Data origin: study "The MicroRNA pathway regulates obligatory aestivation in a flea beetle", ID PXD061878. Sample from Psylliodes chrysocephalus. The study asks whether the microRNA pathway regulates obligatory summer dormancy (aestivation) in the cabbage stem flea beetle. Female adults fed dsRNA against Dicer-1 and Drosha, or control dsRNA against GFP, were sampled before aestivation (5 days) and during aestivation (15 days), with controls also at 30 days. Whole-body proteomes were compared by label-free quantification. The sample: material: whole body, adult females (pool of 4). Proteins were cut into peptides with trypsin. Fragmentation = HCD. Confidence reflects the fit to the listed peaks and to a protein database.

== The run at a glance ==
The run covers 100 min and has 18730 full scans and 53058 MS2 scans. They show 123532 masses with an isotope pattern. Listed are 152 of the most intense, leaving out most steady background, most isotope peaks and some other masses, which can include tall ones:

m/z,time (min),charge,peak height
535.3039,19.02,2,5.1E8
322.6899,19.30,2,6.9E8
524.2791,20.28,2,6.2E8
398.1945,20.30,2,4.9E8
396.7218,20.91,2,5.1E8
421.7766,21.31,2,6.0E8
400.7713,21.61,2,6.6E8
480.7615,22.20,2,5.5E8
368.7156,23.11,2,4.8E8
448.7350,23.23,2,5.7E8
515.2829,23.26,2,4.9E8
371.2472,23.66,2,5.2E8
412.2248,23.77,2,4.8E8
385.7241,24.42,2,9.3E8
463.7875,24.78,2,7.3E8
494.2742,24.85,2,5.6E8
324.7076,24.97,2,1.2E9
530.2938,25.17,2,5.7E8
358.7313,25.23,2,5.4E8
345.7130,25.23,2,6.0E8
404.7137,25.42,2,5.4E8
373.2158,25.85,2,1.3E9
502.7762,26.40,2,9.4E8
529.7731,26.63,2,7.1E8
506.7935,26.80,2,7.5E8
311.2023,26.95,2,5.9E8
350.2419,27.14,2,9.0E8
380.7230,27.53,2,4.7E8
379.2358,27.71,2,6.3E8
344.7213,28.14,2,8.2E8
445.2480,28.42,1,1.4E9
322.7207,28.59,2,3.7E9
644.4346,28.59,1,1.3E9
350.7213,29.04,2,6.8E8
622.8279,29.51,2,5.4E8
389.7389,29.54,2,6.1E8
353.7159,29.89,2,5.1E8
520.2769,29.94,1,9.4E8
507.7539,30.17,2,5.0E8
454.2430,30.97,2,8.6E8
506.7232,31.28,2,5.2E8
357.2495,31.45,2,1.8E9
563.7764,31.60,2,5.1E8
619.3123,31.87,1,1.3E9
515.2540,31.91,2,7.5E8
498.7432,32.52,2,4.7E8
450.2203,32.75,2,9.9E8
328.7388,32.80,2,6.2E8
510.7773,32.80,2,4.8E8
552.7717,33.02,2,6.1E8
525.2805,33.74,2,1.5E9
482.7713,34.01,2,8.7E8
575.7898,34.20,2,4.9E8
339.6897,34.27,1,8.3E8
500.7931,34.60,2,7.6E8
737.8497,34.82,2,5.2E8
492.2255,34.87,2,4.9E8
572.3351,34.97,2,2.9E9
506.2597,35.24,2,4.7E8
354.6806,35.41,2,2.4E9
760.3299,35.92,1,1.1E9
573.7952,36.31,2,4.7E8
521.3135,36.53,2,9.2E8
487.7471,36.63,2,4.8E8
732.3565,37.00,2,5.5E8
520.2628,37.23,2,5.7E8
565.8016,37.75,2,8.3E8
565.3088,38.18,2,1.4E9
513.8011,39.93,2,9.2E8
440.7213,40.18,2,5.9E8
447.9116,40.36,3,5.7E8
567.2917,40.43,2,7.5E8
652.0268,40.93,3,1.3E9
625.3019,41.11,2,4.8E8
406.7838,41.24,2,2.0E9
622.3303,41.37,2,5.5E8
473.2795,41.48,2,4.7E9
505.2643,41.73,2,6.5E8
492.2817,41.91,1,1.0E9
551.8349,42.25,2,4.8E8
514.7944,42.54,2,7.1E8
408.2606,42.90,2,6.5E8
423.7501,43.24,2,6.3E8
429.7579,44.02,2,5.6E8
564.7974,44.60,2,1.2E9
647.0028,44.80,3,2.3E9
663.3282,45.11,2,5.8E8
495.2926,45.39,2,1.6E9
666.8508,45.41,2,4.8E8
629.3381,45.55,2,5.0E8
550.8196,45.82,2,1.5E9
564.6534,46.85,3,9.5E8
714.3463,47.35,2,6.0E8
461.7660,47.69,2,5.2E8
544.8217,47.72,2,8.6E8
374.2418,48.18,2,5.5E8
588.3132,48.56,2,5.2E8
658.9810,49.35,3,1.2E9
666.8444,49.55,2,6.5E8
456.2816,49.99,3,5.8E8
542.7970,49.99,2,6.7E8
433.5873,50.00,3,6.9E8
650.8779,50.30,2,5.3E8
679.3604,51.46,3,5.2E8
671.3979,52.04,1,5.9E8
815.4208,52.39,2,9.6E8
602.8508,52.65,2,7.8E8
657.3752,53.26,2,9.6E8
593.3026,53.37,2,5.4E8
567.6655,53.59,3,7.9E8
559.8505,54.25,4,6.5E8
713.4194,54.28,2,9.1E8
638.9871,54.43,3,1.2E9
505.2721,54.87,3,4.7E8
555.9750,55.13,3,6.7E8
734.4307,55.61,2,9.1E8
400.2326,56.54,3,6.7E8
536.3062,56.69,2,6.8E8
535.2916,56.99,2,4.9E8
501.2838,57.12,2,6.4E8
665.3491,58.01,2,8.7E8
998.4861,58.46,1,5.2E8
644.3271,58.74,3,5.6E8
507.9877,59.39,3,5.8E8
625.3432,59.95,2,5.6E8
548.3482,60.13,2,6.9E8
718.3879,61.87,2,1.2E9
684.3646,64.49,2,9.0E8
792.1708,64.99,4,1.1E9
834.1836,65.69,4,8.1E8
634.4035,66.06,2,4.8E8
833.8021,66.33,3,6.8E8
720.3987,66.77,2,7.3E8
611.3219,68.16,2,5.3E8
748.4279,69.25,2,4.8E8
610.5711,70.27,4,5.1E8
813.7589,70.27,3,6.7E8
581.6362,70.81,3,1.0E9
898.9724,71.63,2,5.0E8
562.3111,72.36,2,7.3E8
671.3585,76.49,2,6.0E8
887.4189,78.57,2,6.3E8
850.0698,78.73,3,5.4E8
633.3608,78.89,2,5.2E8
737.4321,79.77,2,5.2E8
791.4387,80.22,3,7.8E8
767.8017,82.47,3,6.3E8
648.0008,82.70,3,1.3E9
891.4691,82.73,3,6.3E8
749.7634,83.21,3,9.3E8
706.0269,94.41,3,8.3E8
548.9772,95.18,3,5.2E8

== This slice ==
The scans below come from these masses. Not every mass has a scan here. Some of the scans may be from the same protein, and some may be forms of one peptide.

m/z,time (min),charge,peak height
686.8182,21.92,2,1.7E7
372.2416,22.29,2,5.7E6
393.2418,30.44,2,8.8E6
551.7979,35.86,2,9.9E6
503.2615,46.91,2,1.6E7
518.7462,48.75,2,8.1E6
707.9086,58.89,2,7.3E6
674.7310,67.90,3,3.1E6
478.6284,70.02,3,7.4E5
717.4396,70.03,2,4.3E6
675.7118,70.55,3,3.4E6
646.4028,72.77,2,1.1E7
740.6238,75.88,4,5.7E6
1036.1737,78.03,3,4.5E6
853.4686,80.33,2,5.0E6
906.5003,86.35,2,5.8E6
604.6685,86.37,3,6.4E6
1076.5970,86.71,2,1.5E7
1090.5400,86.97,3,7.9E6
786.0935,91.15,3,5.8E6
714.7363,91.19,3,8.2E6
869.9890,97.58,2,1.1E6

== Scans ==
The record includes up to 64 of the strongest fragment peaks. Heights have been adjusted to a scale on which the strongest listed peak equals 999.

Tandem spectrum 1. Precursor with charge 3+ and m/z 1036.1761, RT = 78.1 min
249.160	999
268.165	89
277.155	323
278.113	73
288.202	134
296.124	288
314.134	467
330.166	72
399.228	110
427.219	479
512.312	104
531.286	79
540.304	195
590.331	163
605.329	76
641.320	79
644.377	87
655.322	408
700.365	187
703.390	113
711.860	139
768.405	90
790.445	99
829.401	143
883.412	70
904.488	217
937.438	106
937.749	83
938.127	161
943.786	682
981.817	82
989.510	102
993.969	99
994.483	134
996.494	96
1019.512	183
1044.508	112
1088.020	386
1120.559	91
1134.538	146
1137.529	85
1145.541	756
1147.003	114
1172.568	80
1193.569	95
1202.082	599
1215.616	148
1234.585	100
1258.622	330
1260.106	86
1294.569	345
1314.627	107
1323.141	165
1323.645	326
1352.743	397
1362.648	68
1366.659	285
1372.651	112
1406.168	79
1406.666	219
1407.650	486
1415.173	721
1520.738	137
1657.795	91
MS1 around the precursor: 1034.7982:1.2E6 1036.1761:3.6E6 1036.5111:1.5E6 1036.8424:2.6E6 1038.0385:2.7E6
Sequence: YLPSELLDSTLTDHILC(+57.02)DDNSLSNTLR with an M+1 precursor [99%]
Protein: TOG domain-containing protein (PSYICH_LOCUS787, A0A9P0G645)
Ion assignments: 249.16 is a(2) | 1145.54 is y(20)++ | 1415.17 is y(25)++ | 943.79 is y(25)+++ | 1202.08 is y(21)++ | 1407.65 is y(12) | 427.22 is int LPSE | 314.13 is int PSE | 1088.02 is y(19)++ | 1294.57 is y(11) | 1258.62 is y(22)++ | 1323.65 is y(23)++ iso1 | 277.16 is b(2) | 296.12 is int PSE-H2O | 1366.66 is y(24)++ | 1406.67 is y(25)-NH3++ | 904.49 is y(8) | 540.30 is int PSELL | 1019.51 is y(9) | 1323.14 is y(23)++ | 590.33 is y(5) | 1134.54 is y(10) | 829.40 is y(14)++ | 1520.74 is y(13) | 288.20 is y(2) | 1044.51 is y(18)++ | 1314.63 is y(23)-NH3++ | 937.44 is y(16)++ | 790.45 is y(7) | 993.97 is y(17)++ | 1193.57 is y(21)-NH3++ | 1657.80 is y(14) | 1406.17 is y(25)-H2O++ | 330.17 is int SEL

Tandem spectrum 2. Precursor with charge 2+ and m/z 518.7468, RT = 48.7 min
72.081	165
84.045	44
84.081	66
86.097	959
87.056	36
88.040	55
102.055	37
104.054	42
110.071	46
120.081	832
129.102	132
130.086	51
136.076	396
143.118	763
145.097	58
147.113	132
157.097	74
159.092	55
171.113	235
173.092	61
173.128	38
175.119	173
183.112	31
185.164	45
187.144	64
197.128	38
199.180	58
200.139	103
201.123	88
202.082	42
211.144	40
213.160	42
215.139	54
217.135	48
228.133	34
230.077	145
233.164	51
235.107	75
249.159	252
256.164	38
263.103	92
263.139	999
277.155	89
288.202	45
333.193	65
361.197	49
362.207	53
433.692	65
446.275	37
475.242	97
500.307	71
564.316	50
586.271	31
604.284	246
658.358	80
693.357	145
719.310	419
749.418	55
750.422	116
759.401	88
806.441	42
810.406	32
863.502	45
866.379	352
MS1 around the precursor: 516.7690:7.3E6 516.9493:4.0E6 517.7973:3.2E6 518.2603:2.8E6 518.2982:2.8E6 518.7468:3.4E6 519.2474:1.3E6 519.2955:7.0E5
Sequence: GLFDENWR [99%]
Protein: TOG domain-containing protein (PSYICH_LOCUS787, A0A9P0G645)
Ion assignments: 86.10 is immonium L/I | 120.08 is immonium F | 143.12 is a(2) | 719.31 is y(5) | 866.38 is y(6) | 604.28 is y(4) | 171.11 is b(2) | 175.12 is y(1) | 475.24 is y(3) | 263.10 is int FD | 235.11 is int FD-CO | 433.69 is y(6)++ | 159.09 is immonium W | 88.04 is immonium D | 361.20 is y(2) | 84.05 is immonium E-H2O | 102.06 is immonium E | 87.06 is immonium N | 586.27 is y(4)-H2O

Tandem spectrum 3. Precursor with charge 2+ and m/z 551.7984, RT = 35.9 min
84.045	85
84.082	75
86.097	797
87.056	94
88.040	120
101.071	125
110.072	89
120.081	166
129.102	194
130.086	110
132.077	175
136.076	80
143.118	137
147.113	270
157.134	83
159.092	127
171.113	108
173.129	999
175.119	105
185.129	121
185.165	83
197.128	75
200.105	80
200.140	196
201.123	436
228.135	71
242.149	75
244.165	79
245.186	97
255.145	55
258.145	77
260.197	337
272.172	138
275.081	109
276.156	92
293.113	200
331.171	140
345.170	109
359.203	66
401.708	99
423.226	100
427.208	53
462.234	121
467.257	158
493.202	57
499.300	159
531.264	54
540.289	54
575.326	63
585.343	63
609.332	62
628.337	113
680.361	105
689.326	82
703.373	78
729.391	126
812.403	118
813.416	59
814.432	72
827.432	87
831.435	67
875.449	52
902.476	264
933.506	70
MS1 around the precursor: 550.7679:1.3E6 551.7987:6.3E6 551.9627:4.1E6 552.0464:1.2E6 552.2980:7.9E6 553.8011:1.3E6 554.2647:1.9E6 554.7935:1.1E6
Sequence: SLAQQLWEK [99%]
Protein: TOG domain-containing protein (PSYICH_LOCUS787, A0A9P0G645)
Ion assignments: 173.13 is a(2) | 86.10 is immonium L/I | 201.12 is b(2) | 147.11 is y(1) | 902.48 is y(7) | 129.10 is y(1)-H2O | 159.09 is immonium W | 101.07 is immonium Q | 462.23 is y(3) | 185.13 is int LA | 130.09 is y(1)-NH3 | 276.16 is y(2) | 827.43 is b(7) | 84.05 is immonium E-H2O | 157.13 is int LA-CO | 200.11 is int AQ | 244.17 is a(3) | 703.37 is y(5) | 258.15 is y(2)-H2O | 242.15 is int QL | 84.08 is immonium K-NH3 | 831.44 is y(6) | 575.33 is y(4) | 813.42 is y(6)-H2O

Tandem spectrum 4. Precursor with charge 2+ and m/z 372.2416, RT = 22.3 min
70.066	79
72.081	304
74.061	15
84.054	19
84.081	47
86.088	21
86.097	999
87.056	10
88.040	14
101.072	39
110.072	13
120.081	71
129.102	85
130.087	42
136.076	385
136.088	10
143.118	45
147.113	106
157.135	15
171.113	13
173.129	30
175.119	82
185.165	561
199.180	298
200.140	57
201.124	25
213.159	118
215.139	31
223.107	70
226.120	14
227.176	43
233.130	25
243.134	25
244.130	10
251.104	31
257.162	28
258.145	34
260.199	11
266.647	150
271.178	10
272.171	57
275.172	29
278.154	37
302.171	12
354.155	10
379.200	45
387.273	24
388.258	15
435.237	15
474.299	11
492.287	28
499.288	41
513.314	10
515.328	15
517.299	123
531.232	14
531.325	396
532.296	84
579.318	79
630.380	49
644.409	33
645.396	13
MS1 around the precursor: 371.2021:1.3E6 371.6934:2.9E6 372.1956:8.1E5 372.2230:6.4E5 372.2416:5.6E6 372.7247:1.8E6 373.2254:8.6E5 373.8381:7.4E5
Sequence: VIGSVIR [98%]
Protein: TOG domain-containing protein (PSYICH_LOCUS787, A0A9P0G645)
Ion assignments: 86.10 is immonium L/I | 185.17 is a(2) | 531.33 is y(5) | 72.08 is immonium V | 213.16 is b(2) | 175.12 is y(1) | 143.12 is int IG-CO | 258.15 is int IGS | 644.41 is y(6) | 257.16 is y(5)-H2O++ | 387.27 is y(3) | 226.12 is int GSV-H2O | 171.11 is int IG | 474.30 is y(4) | 513.31 is y(5)-H2O | 271.18 is y(2)-NH3 | 244.13 is int GSV

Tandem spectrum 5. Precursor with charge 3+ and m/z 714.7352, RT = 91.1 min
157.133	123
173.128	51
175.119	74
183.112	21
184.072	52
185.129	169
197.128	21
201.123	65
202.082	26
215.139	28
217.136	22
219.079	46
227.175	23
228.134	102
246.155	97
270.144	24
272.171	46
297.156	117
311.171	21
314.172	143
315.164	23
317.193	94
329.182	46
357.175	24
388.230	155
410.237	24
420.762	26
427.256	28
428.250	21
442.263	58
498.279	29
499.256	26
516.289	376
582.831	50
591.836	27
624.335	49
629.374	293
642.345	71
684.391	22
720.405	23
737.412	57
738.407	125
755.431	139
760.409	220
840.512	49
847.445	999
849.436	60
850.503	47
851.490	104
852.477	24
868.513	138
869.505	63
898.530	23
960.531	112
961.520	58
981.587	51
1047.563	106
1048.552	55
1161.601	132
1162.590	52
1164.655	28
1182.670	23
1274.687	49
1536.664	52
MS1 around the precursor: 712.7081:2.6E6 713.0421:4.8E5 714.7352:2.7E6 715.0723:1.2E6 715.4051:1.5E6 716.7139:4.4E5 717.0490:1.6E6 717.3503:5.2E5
Sequence: LAELNTLILNSISMIQAAAR [99%]
Protein: TOG domain-containing protein (PSYICH_LOCUS787, A0A9P0G645)
Ion assignments: 847.45 is y(8) | 516.29 is y(5) | 629.37 is y(6) | 760.41 is y(7) | 185.13 is b(2) | 388.23 is y(4) | 314.17 is b(3) | 755.43 is b(7) | 868.51 is b(8) | 1161.60 is y(11) | 738.41 is b(7)-NH3 | 157.13 is a(2) | 297.16 is int LNS-H2O | 960.53 is y(9) | 1047.56 is y(10) | 851.49 is b(8)-NH3 | 228.13 is int LN | 246.16 is y(2) | 317.19 is y(3) | 175.12 is y(1) | 642.35 is b(6) | 201.12 is int SI | 442.26 is int LNTL | 737.41 is b(7)-H2O | 184.07 is int NS-H2O | 981.59 is b(9) | 173.13 is int SI-CO | 840.51 is a(8) | 1274.69 is y(12) | 624.34 is b(6)-H2O | 850.50 is b(8)-H2O | 219.08 is int SM | 329.18 is int LNT | 215.14 is int TL | 1164.66 is b(11)-H2O | 427.26 is b(4) | 202.08 is int NS | 499.26 is y(5)-NH3 | 357.18 is int ELN | 315.16 is int LNS | 1182.67 is b(11) | 227.18 is int LI | 183.11 is int SI-H2O | 311.17 is int LNT-H2O | 197.13 is int TL-H2O | 428.25 is int ILNS

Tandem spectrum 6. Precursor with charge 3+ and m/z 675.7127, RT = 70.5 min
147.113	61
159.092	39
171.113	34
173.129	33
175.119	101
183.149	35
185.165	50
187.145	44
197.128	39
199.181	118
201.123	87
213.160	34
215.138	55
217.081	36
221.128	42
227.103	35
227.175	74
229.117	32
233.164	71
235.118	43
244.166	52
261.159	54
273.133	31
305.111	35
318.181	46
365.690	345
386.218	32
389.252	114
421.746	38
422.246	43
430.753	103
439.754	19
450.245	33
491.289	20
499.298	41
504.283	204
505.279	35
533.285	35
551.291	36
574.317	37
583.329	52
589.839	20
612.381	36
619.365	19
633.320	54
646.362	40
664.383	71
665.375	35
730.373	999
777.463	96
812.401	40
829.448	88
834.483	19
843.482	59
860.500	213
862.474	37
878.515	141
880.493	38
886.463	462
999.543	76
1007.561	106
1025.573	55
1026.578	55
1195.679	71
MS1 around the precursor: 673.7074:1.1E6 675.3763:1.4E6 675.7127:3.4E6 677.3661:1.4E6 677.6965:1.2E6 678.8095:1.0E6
Sequence: QIHATLLTFLGVPEDTIR with an M+1 precursor [98%]
Protein: TOG domain-containing protein (PSYICH_LOCUS787, A0A9P0G645)
Ion assignments: 730.37 is y(6) | 886.46 is y(8) | 365.69 is y(6)++ | 860.50 is b(8)-H2O | 504.28 is y(4) | 878.52 is b(8) | 199.18 is int LL-CO | 389.25 is y(3) | 1007.56 is b(9)-H2O | 430.75 is b(8)-H2O++ | 175.12 is y(1) | 777.46 is b(7) | 829.45 is y(7) | 999.54 is y(9) | 227.18 is int LL | 233.16 is int FL-CO | 664.38 is b(6) | 1195.68 is b(11) | 215.14 is int TL | 1026.58 is b(9) iso1 | 1025.57 is b(9) | 261.16 is int FL | 633.32 is y(5) | 318.18 is int FLG | 187.15 is int TL-CO | 812.40 is y(7)-NH3 | 646.36 is b(6)-H2O | 197.13 is int VP | 217.08 is int DT | 551.29 is b(5) | 227.10 is int PE | 533.29 is b(5)-H2O | 171.11 is int LG | 450.25 is b(4) | 589.84 is b(11)-NH3++ | 439.75 is b(8)++

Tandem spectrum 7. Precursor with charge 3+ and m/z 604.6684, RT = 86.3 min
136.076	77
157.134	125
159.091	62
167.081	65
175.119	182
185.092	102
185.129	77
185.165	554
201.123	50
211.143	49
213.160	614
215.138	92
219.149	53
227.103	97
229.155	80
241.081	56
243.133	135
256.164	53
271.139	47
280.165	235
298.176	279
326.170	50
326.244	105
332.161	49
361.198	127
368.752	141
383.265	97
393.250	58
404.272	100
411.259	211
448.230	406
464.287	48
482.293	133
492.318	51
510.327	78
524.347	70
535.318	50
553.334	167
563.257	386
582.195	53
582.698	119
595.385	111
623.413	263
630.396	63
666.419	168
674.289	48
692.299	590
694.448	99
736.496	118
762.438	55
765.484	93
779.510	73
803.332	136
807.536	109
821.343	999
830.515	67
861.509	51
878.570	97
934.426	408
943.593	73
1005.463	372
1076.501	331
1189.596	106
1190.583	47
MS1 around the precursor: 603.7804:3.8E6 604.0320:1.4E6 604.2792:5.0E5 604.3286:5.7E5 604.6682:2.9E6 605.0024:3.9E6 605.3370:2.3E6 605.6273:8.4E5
Sequence: LVLPSLLAALEEDSWR [99%]
Protein: TOG domain-containing protein (PSYICH_LOCUS787, A0A9P0G645)
Ion assignments: 821.34 is y(6) | 213.16 is b(2) | 692.30 is y(5) | 185.17 is a(2) | 934.43 is y(7) | 448.23 is y(3) | 563.26 is y(4) | 1005.46 is y(8) | 1076.50 is y(9) | 298.18 is int LPS | 623.41 is b(6) | 280.17 is int LPS-H2O | 411.26 is int LPSL | 175.12 is y(1) | 553.33 is int PSLLAA | 803.33 is y(6)-H2O | 243.13 is int LE | 361.20 is y(2) | 157.13 is int LA-CO | 736.50 is b(7) | 807.54 is b(8) | 326.24 is b(3) | 185.09 is int PS | 878.57 is b(9) | 215.14 is int LE-CO | 510.33 is b(5) | 185.13 is int LA | 167.08 is int PS-H2O | 159.09 is immonium W | 256.16 is int LAA | 492.32 is b(5)-H2O | 201.12 is int SL | 211.14 is int LP | 674.29 is y(5)-H2O

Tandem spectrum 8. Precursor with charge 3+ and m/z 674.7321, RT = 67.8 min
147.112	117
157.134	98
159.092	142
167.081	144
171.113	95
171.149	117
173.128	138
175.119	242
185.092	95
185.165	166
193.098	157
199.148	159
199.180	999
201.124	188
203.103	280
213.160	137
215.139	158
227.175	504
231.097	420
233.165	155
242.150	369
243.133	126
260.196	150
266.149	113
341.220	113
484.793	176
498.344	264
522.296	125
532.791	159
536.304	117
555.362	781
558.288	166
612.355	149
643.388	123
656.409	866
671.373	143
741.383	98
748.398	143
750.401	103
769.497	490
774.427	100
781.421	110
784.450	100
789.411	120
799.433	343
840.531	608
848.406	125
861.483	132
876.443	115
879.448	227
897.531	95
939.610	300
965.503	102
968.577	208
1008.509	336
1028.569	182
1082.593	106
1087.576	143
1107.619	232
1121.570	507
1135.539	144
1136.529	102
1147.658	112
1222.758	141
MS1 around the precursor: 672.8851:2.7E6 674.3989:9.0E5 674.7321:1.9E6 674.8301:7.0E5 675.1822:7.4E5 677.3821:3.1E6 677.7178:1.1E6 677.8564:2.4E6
Sequence: VTSAQALQPSVVAITGPLIR with an M+1 precursor [99%]
Protein: TOG domain-containing protein (PSYICH_LOCUS787, A0A9P0G645)
Ion assignments: 656.41 is y(6) | 555.36 is y(5) | 840.53 is y(8) | 769.50 is y(7) | 799.43 is b(8) | 939.61 is y(9) | 498.34 is y(4) | 175.12 is y(1) | 879.45 is b(9)-NH3 | 201.12 is b(2) | 558.29 is b(6) | 671.37 is b(7) | 1222.76 is y(12) | 173.13 is a(2) | 781.42 is b(8)-H2O | 1082.59 is b(11) | 965.50 is b(10)-H2O

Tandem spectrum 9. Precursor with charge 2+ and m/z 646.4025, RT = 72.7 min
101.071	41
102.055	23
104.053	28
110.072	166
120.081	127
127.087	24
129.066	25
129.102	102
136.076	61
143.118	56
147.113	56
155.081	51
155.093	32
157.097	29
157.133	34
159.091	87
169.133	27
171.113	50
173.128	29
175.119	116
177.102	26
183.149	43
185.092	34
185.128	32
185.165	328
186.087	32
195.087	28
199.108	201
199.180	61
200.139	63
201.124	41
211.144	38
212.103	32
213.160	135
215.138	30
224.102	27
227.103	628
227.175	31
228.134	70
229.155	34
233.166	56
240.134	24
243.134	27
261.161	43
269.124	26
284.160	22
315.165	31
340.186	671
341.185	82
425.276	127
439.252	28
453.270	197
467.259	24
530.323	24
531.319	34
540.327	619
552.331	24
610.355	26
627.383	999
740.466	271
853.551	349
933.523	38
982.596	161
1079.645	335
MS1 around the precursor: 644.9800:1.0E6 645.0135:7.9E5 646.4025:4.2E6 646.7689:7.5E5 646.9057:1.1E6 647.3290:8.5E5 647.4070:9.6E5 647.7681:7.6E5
Sequence: VLPEIIPILER [99%]
Protein: TOG domain-containing protein (PSYICH_LOCUS787, A0A9P0G645)
Ion assignments: 627.38 is y(5) | 340.19 is int LPE | 227.10 is int PE | 540.33 is y(9)++ | 853.55 is y(7) | 1079.65 is y(9) | 185.17 is a(2) | 740.47 is y(6) | 199.11 is int PE-CO | 453.27 is int LPEI | 982.60 is y(8) | 213.16 is b(2) | 175.12 is y(1) | 199.18 is int II-CO | 183.15 is int LP-CO | 211.14 is int LP | 531.32 is y(9)-H2O++ | 227.18 is int II | 215.14 is int EI-CO | 439.25 is b(4) | 243.13 is int EI | 610.36 is y(5)-NH3 | 102.06 is immonium E

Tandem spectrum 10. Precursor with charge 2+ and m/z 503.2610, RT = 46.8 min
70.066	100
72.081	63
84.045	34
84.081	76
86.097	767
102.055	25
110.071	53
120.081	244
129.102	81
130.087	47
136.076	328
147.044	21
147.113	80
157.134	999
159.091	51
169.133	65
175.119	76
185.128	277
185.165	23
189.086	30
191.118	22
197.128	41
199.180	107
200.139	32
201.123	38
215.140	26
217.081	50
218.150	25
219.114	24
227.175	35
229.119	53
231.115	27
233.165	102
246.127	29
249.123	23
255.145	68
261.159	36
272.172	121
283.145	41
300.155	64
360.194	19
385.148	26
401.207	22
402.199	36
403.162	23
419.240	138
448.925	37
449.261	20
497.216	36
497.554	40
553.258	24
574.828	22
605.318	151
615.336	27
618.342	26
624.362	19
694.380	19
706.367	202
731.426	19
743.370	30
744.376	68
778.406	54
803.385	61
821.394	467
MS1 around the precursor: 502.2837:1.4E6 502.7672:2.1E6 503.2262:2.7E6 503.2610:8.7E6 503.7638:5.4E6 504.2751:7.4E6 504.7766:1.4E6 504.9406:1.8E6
Sequence: AIDTWFPR [99%]
Protein: TOG domain-containing protein (PSYICH_LOCUS787, A0A9P0G645)
Ion assignments: 157.13 is a(2) | 86.10 is immonium L/I | 821.39 is y(6) | 185.13 is b(2) | 120.08 is immonium F | 706.37 is y(5) | 605.32 is y(4) | 419.24 is y(3) | 272.17 is y(2) | 70.07 is immonium P | 175.12 is y(1) | 255.15 is y(2)-NH3 | 300.16 is b(3) | 803.39 is y(6)-H2O | 229.12 is int ID | 159.09 is immonium W | 217.08 is int DT | 201.12 is int ID-CO | 402.20 is y(6)-H2O++ | 189.09 is int DT-CO | 385.15 is int DTW-H2O | 403.16 is int DTW | 401.21 is b(4)

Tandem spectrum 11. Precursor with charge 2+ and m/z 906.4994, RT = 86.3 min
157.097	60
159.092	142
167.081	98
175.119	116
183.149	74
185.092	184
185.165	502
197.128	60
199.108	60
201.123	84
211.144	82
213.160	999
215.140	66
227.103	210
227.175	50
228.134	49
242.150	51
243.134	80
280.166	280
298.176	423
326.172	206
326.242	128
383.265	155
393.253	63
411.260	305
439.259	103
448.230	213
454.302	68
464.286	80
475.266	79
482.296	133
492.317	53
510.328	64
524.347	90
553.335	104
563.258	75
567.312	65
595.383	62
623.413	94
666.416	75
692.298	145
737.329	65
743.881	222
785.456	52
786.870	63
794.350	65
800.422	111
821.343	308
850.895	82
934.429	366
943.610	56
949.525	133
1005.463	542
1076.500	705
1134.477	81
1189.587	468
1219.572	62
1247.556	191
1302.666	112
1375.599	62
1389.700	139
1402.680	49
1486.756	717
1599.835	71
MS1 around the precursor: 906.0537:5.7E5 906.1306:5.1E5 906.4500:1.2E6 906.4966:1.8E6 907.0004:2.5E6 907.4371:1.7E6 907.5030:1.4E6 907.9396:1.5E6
Same neutral mass as scan 7, in a different charge state and at about the same time. The peaks in common include that scan's y(1), y(3), y(4), y(5), y(6), y(7), y(8) and y(9).
Sequence: LVLPSLLAALEEDSWR [99%]
Protein: TOG domain-containing protein (PSYICH_LOCUS787, A0A9P0G645)
Ion assignments: 213.16 is b(2) | 1486.76 is y(13) | 1076.50 is y(9) | 1005.46 is y(8) | 185.17 is a(2) | 1189.59 is y(10) | 298.18 is int LPS | 934.43 is y(7) | 821.34 is y(6) | 411.26 is int LPSL | 280.17 is int LPS-H2O | 743.88 is y(13)++ | 448.23 is y(3) | 185.09 is int PS | 692.30 is y(5) | 159.09 is immonium W | 1389.70 is y(12) | 482.30 is int PSLLA | 326.24 is b(3) | 175.12 is y(1) | 1302.67 is y(11) | 800.42 is y(14)++ | 553.34 is int PSLLAA | 167.08 is int PS-H2O | 623.41 is b(6) | 201.12 is int SL | 211.14 is int LP | 243.13 is int LE | 563.26 is y(4) | 183.15 is int LP-CO | 1599.84 is y(14) | 215.14 is int LE-CO | 510.33 is b(5) | 157.10 is int PS-CO | 492.32 is b(5)-H2O | 227.18 is int LL

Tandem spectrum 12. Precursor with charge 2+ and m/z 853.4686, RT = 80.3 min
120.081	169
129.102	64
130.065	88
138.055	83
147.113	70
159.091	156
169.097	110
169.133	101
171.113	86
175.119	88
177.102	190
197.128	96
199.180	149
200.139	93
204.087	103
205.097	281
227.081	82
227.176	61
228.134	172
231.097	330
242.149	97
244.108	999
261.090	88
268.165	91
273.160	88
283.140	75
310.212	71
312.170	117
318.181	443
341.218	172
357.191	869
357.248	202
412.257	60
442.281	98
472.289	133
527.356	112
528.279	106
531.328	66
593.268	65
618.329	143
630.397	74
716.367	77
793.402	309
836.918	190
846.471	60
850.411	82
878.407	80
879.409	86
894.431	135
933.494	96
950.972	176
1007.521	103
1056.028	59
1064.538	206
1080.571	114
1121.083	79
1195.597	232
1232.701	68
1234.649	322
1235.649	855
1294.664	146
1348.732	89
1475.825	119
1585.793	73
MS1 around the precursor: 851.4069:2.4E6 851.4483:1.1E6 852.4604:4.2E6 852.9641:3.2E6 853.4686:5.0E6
Sequence: EMVLTFVNSLVPTVR with an M+1 precursor [30%]; else none of these [70%]
Protein: TOG domain-containing protein (PSYICH_LOCUS787, A0A9P0G645), if the peptide is right
Ion assignments: 120.08 is immonium F | 472.29 is y(4) | 175.12 is y(1) | 261.09 is b(2) | 1232.70 is y(11)

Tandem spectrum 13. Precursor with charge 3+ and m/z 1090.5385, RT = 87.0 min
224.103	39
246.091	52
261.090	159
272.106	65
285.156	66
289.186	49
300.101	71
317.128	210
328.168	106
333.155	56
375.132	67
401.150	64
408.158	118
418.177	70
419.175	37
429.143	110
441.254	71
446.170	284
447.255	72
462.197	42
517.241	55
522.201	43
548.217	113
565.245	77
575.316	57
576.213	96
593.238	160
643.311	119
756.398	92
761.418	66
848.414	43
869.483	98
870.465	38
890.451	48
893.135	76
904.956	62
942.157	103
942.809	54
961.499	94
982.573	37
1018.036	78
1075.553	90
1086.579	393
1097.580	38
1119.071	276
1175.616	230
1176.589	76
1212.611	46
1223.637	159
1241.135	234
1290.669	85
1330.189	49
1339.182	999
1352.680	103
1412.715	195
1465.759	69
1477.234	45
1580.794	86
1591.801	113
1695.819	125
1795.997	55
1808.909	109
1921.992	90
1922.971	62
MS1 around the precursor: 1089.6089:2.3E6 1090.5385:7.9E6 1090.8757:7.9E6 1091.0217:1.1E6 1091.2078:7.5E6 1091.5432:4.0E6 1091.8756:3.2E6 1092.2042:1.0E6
Sequence: ANMEFPVMLSDILLDDIEHPVESVQSAAAK [99%]
Protein: TOG domain-containing protein (PSYICH_LOCUS787, A0A9P0G645)
Ion assignments: 1339.18 is y(25)++ | 1086.58 is y(11) | 446.17 is b(4) | 1119.07 is y(21)++ | 1241.14 is y(23)++ | 1175.62 is y(22)++ | 317.13 is b(3) | 1412.72 is y(26)++ | 593.24 is b(5) | 1223.64 is y(12) | 261.09 is int ME | 1695.82 is y(16) | 643.31 is int PVMLSD | 408.16 is int MEF | 429.14 is b(4)-NH3 | 1808.91 is y(17) | 328.17 is int PVM | 1352.68 is y(13) | 576.21 is b(5)-NH3 | 961.50 is y(18)++ | 1921.99 is y(18) | 1075.55 is y(20)++ | 1580.79 is y(15) | 1290.67 is y(24)++ | 1018.04 is y(19)++ | 565.25 is a(5) | 447.26 is y(5) | 441.25 is int PVML | 300.10 is b(3)-NH3 | 418.18 is a(4) | 1465.76 is y(14) | 375.13 is int NME | 761.42 is y(8) | 904.96 is y(17)++ | 575.32 is y(6) | 246.09 is int NM | 289.19 is y(3) | 1330.19 is y(25)-H2O++ | 890.45 is y(9) | 1477.23 is y(27)++ | 848.41 is y(16)++ | 522.20 is int NMEF

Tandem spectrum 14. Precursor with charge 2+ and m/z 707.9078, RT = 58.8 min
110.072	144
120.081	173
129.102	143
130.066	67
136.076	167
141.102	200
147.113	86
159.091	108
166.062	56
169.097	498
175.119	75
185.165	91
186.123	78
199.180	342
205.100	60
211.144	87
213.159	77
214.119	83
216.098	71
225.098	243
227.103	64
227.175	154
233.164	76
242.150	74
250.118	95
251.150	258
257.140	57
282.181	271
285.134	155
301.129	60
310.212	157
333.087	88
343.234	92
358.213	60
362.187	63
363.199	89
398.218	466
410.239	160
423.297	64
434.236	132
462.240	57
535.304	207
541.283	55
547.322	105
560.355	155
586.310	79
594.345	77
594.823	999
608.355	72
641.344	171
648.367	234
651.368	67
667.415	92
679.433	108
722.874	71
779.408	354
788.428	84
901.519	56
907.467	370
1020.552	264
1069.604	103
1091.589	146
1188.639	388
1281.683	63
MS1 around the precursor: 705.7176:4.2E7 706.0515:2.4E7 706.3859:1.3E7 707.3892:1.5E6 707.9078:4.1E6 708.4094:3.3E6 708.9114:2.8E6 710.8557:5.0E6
Sequence: ILPALQMTLATSR [99%]
Protein: TOG domain-containing protein (PSYICH_LOCUS787, A0A9P0G645)
Ion assignments: 594.82 is y(11)++ | 1188.64 is y(11) | 907.47 is y(8) | 779.41 is y(7) | 199.18 is a(2) | 282.18 is int LPA | 1020.55 is y(9) | 648.37 is y(6) | 410.24 is int PALQ | 227.18 is b(2) | 1091.59 is y(10) | 434.24 is y(4) | 547.32 is y(5) | 363.20 is y(3) | 586.31 is y(11)-NH3++ | 175.12 is y(1) | 651.37 is y(12)++ | 541.28 is int PALQM

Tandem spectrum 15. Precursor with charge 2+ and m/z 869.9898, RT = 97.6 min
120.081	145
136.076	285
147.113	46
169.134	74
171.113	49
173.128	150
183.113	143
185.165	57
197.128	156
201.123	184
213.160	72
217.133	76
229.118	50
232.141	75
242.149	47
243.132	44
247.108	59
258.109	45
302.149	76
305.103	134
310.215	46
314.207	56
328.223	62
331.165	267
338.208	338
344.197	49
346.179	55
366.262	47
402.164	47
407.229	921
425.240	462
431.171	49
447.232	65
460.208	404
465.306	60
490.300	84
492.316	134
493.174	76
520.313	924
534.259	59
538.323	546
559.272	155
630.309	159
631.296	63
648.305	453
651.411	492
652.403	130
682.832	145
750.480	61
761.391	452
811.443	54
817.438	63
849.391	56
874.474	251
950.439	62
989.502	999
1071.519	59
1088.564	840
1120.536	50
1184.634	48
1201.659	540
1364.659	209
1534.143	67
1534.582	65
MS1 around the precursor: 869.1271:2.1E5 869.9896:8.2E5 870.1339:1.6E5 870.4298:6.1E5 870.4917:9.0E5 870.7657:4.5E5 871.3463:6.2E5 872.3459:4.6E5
Sequence: (-17.03)-QILSLLVDIINSTNGR [99%]
Protein: TOG domain-containing protein (PSYICH_LOCUS787, A0A9P0G645)
Ion assignments: 989.50 is y(9) | 520.31 is b(5)-H2O | 407.23 is b(4)-H2O | 1088.56 is y(10) | 538.32 is b(5) | 1201.66 is y(11) | 651.41 is b(6) | 425.24 is b(4) | 648.31 is y(6) | 761.39 is y(7) | 338.21 is b(3) | 874.47 is y(8) | 201.12 is int LS | 197.13 is a(2) | 173.13 is int LS-CO | 183.11 is int LS-H2O | 232.14 is y(2) | 213.16 is int LV | 447.23 is y(4) | 750.48 is b(7) | 534.26 is y(5) | 185.17 is int LV-CO | 314.21 is int ILS | 346.18 is y(3) | 229.12 is int DI | 1184.63 is y(11)-NH3 | 310.22 is a(3)

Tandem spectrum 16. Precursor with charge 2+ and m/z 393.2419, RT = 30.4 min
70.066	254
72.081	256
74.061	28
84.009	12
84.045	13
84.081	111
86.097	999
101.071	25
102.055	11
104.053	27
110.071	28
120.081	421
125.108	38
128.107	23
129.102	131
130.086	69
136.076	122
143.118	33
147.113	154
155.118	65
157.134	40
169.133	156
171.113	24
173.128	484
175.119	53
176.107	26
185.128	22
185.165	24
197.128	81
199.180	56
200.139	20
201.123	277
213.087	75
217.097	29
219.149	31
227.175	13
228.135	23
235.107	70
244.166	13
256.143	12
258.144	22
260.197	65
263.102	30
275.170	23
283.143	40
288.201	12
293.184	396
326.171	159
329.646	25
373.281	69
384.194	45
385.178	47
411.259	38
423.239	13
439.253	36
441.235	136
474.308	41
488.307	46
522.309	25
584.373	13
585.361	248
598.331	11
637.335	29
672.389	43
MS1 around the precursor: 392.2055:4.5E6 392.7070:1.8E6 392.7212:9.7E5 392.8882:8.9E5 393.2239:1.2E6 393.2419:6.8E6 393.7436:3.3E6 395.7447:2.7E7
Sequence: LSPDLLK [99%]
Protein: TOG domain-containing protein (PSYICH_LOCUS787, A0A9P0G645)
Ion assignments: 86.10 is immonium L/I | 173.13 is a(2) | 293.18 is y(5)++ | 201.12 is b(2) | 70.07 is immonium P | 585.36 is y(5) | 326.17 is int PDL | 147.11 is y(1) | 129.10 is y(1)-H2O | 84.08 is immonium K-NH3 | 213.09 is int PD | 130.09 is y(1)-NH3 | 373.28 is y(3) | 260.20 is y(2) | 199.18 is int LL-CO | 488.31 is y(4) | 672.39 is y(6) | 439.25 is int PDLL | 227.18 is int LL

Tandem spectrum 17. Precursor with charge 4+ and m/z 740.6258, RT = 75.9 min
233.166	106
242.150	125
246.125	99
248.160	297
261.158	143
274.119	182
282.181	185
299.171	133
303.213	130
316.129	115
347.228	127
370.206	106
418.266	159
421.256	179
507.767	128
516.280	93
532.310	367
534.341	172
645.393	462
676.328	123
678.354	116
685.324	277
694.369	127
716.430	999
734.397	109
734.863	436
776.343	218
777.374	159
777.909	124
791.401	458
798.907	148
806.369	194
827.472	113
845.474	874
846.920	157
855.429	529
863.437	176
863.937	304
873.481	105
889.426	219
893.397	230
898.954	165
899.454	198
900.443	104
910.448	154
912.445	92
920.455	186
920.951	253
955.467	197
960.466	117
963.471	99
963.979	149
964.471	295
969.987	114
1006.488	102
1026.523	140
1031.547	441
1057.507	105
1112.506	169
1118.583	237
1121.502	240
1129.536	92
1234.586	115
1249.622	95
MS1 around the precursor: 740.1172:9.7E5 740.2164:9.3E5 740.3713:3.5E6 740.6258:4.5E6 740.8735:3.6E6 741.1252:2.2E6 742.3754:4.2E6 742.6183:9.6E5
Sequence: GLIHLC(+57.02)TDSDKEVLQMSWEALNAVTK with an M+1 precursor [99%]
Protein: TOG domain-containing protein (PSYICH_LOCUS787, A0A9P0G645)
Ion assignments: 716.43 is y(7) | 845.47 is y(8) | 855.43 is b(15)++ | 645.39 is y(6) | 791.40 is b(14)++ | 1031.55 is y(9) | 734.86 is b(13)++ | 532.31 is y(5) | 248.16 is y(2) | 964.47 is b(17)++ | 685.32 is b(12)++ | 920.95 is b(16)++ | 1118.58 is y(10) | 955.47 is b(17)-H2O++ | 274.12 is int SW | 421.26 is b(4) | 534.34 is b(5) | 1112.51 is b(10) | 418.27 is y(4) | 846.92 is b(15)-NH3++ | 910.45 is b(8) | 299.17 is int ALN | 507.77 is y(9)-NH3++ | 694.37 is b(6) | 347.23 is y(3) | 242.15 is int LQ | 316.13 is int WE | 370.21 is int ALNA | 1057.51 is b(18)++ | 246.13 is int SW-CO | 1249.62 is y(11) | 516.28 is y(9)++ | 912.45 is b(16)-NH3++

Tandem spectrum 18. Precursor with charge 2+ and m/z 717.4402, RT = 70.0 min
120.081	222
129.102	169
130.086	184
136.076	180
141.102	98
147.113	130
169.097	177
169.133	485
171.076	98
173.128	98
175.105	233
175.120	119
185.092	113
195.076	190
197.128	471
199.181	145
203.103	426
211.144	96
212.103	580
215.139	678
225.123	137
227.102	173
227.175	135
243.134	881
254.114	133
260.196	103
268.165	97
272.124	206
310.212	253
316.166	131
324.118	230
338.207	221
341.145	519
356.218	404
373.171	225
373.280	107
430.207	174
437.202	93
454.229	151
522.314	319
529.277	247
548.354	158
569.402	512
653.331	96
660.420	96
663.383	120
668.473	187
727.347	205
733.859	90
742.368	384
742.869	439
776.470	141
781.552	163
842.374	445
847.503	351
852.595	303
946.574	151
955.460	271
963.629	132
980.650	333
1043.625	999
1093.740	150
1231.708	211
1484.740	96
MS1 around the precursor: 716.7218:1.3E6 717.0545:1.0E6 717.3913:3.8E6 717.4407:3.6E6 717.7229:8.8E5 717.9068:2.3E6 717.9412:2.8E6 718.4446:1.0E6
Sequence: NPEIQAIVPVLLK [99%]
Protein: TOG domain-containing protein (PSYICH_LOCUS787, A0A9P0G645)
Ion assignments: 212.10 is b(2) | 341.15 is b(3) | 569.40 is y(5) | 980.65 is y(9) | 852.60 is y(8) | 310.21 is int IVP | 324.12 is b(3)-NH3 | 195.08 is b(2)-NH3 | 668.47 is y(6) | 130.09 is y(1)-NH3 | 129.10 is y(1)-H2O | 781.55 is y(7) | 454.23 is b(4) | 1093.74 is y(10) | 963.63 is y(9)-NH3 | 147.11 is y(1) | 373.28 is y(3) | 260.20 is y(2) | 653.33 is b(6) | 660.42 is y(12)++ | 437.20 is b(4)-NH3
Apparently also in the isolation window: TTSTPVALDFLIR [z=2] - 175.12 is y(1) | 203.10 is b(2) | 548.35 is y(4) | 663.38 is y(5) | 776.47 is y(6) | 847.50 is y(7) | 946.57 is y(8) | 1043.63 is y(9) | 1231.71 is y(11)

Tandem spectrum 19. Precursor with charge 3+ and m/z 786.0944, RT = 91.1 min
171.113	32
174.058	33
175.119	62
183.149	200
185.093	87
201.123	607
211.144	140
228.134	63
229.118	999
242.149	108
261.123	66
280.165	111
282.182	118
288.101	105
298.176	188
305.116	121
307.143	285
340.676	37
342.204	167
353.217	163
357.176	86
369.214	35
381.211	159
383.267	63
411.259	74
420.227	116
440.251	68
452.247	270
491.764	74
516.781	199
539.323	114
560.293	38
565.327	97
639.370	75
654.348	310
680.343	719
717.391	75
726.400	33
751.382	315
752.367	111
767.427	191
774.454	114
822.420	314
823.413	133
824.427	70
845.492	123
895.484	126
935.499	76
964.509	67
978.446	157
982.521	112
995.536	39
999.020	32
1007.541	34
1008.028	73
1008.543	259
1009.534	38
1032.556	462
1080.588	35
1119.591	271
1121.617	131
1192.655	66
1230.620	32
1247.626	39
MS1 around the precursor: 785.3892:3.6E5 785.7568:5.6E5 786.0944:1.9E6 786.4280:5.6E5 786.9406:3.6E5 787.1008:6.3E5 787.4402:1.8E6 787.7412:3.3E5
Sequence: DLLPSLLQDLQSPLAAPYIC(+57.02)K with an M+1 precursor [98%]
Protein: TOG domain-containing protein (PSYICH_LOCUS787, A0A9P0G645)
Ion assignments: 229.12 is b(2) | 680.34 is y(5) | 201.12 is a(2) | 1032.56 is y(9) | 751.38 is y(6) | 822.42 is y(7) | 654.35 is int PSLLQD | 307.14 is y(2) | 1119.59 is y(10) | 183.15 is int LP-CO | 516.78 is y(9)++ | 298.18 is int LPS | 342.20 is b(3) | 353.22 is int PLAA | 211.14 is int LP | 282.18 is int PLA | 420.23 is y(3) | 539.32 is int PSLLQ | 280.17 is int LPS-H2O | 242.15 is int LQ | 185.09 is int PS | 357.18 is int LQD | 935.50 is y(8) | 639.37 is b(6) | 411.26 is int LLPS | 261.12 is int PY | 995.54 is b(9) | 560.29 is y(10)++ | 340.68 is y(5)++ | 369.21 is int SPLA | 1007.54 is y(18)++ | 999.02 is y(18)-NH3++ | 1230.62 is y(11)-NH3

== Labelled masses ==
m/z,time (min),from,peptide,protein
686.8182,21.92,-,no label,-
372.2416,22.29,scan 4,VIGSVIR,TOG domain-containing protein (A0A9P0G645)
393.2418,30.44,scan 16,LSPDLLK,TOG domain-containing protein (A0A9P0G645)
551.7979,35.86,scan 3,SLAQQLWEK,TOG domain-containing protein (A0A9P0G645)
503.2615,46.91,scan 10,AIDTWFPR,TOG domain-containing protein (A0A9P0G645)
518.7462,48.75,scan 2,GLFDENWR,TOG domain-containing protein (A0A9P0G645)
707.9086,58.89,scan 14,ILPALQMTLATSR,TOG domain-containing protein (A0A9P0G645)
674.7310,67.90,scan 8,VTSAQALQPSVVAITGPLIR with an M+1 precursor,TOG domain-containing protein (A0A9P0G645)
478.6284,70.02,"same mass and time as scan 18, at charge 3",NPEIQAIVPVLLK,TOG domain-containing protein (A0A9P0G645)
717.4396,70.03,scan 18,NPEIQAIVPVLLK,TOG domain-containing protein (A0A9P0G645)
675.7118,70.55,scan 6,QIHATLLTFLGVPEDTIR with an M+1 precursor,TOG domain-containing protein (A0A9P0G645)
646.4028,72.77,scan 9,VLPEIIPILER,TOG domain-containing protein (A0A9P0G645)
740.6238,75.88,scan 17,GLIHLC(+57.02)TDSDKEVLQMSWEALNAVTK with an M+1 precursor,TOG domain-containing protein (A0A9P0G645)
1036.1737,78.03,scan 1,YLPSELLDSTLTDHILC(+57.02)DDNSLSNTLR with an M+1 precursor,TOG domain-containing protein (A0A9P0G645)
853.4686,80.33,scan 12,EMVLTFVNSLVPTVR with an M+1 precursor (only a guess),"TOG domain-containing protein (A0A9P0G645), if the peptide is right"
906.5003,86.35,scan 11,LVLPSLLAALEEDSWR,TOG domain-containing protein (A0A9P0G645)
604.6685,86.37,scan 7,LVLPSLLAALEEDSWR,TOG domain-containing protein (A0A9P0G645)
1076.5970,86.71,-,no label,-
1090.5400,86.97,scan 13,ANMEFPVMLSDILLDDIEHPVESVQSAAAK,TOG domain-containing protein (A0A9P0G645)
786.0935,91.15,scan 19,DLLPSLLQDLQSPLAAPYIC(+57.02)K with an M+1 precursor,TOG domain-containing protein (A0A9P0G645)
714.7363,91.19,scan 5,LAELNTLILNSISMIQAAAR,TOG domain-containing protein (A0A9P0G645)
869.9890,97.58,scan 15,(-17.03)-QILSLLVDIINSTNGR,TOG domain-containing protein (A0A9P0G645)

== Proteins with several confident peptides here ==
- Scans 1, 2, 3, 4, 5, 6, 7, 8, 9, 10, 11, 13, 14, 15, 16, 17, 18 and 19: 17 peptides of TOG domain-containing protein (PSYICH_LOCUS787, A0A9P0G645). These scans cover residues 392-411, 423-443, 578-593, 682-720, 765-772, 1035-1050, 1102-1121, 1361-1368, 1498-1508, 1652-1664, 1736-1761, 1834-1853, 1967-1984, 1997-2023 and 2126-2132 of its 2201 residues. Scan 12 may belong here too.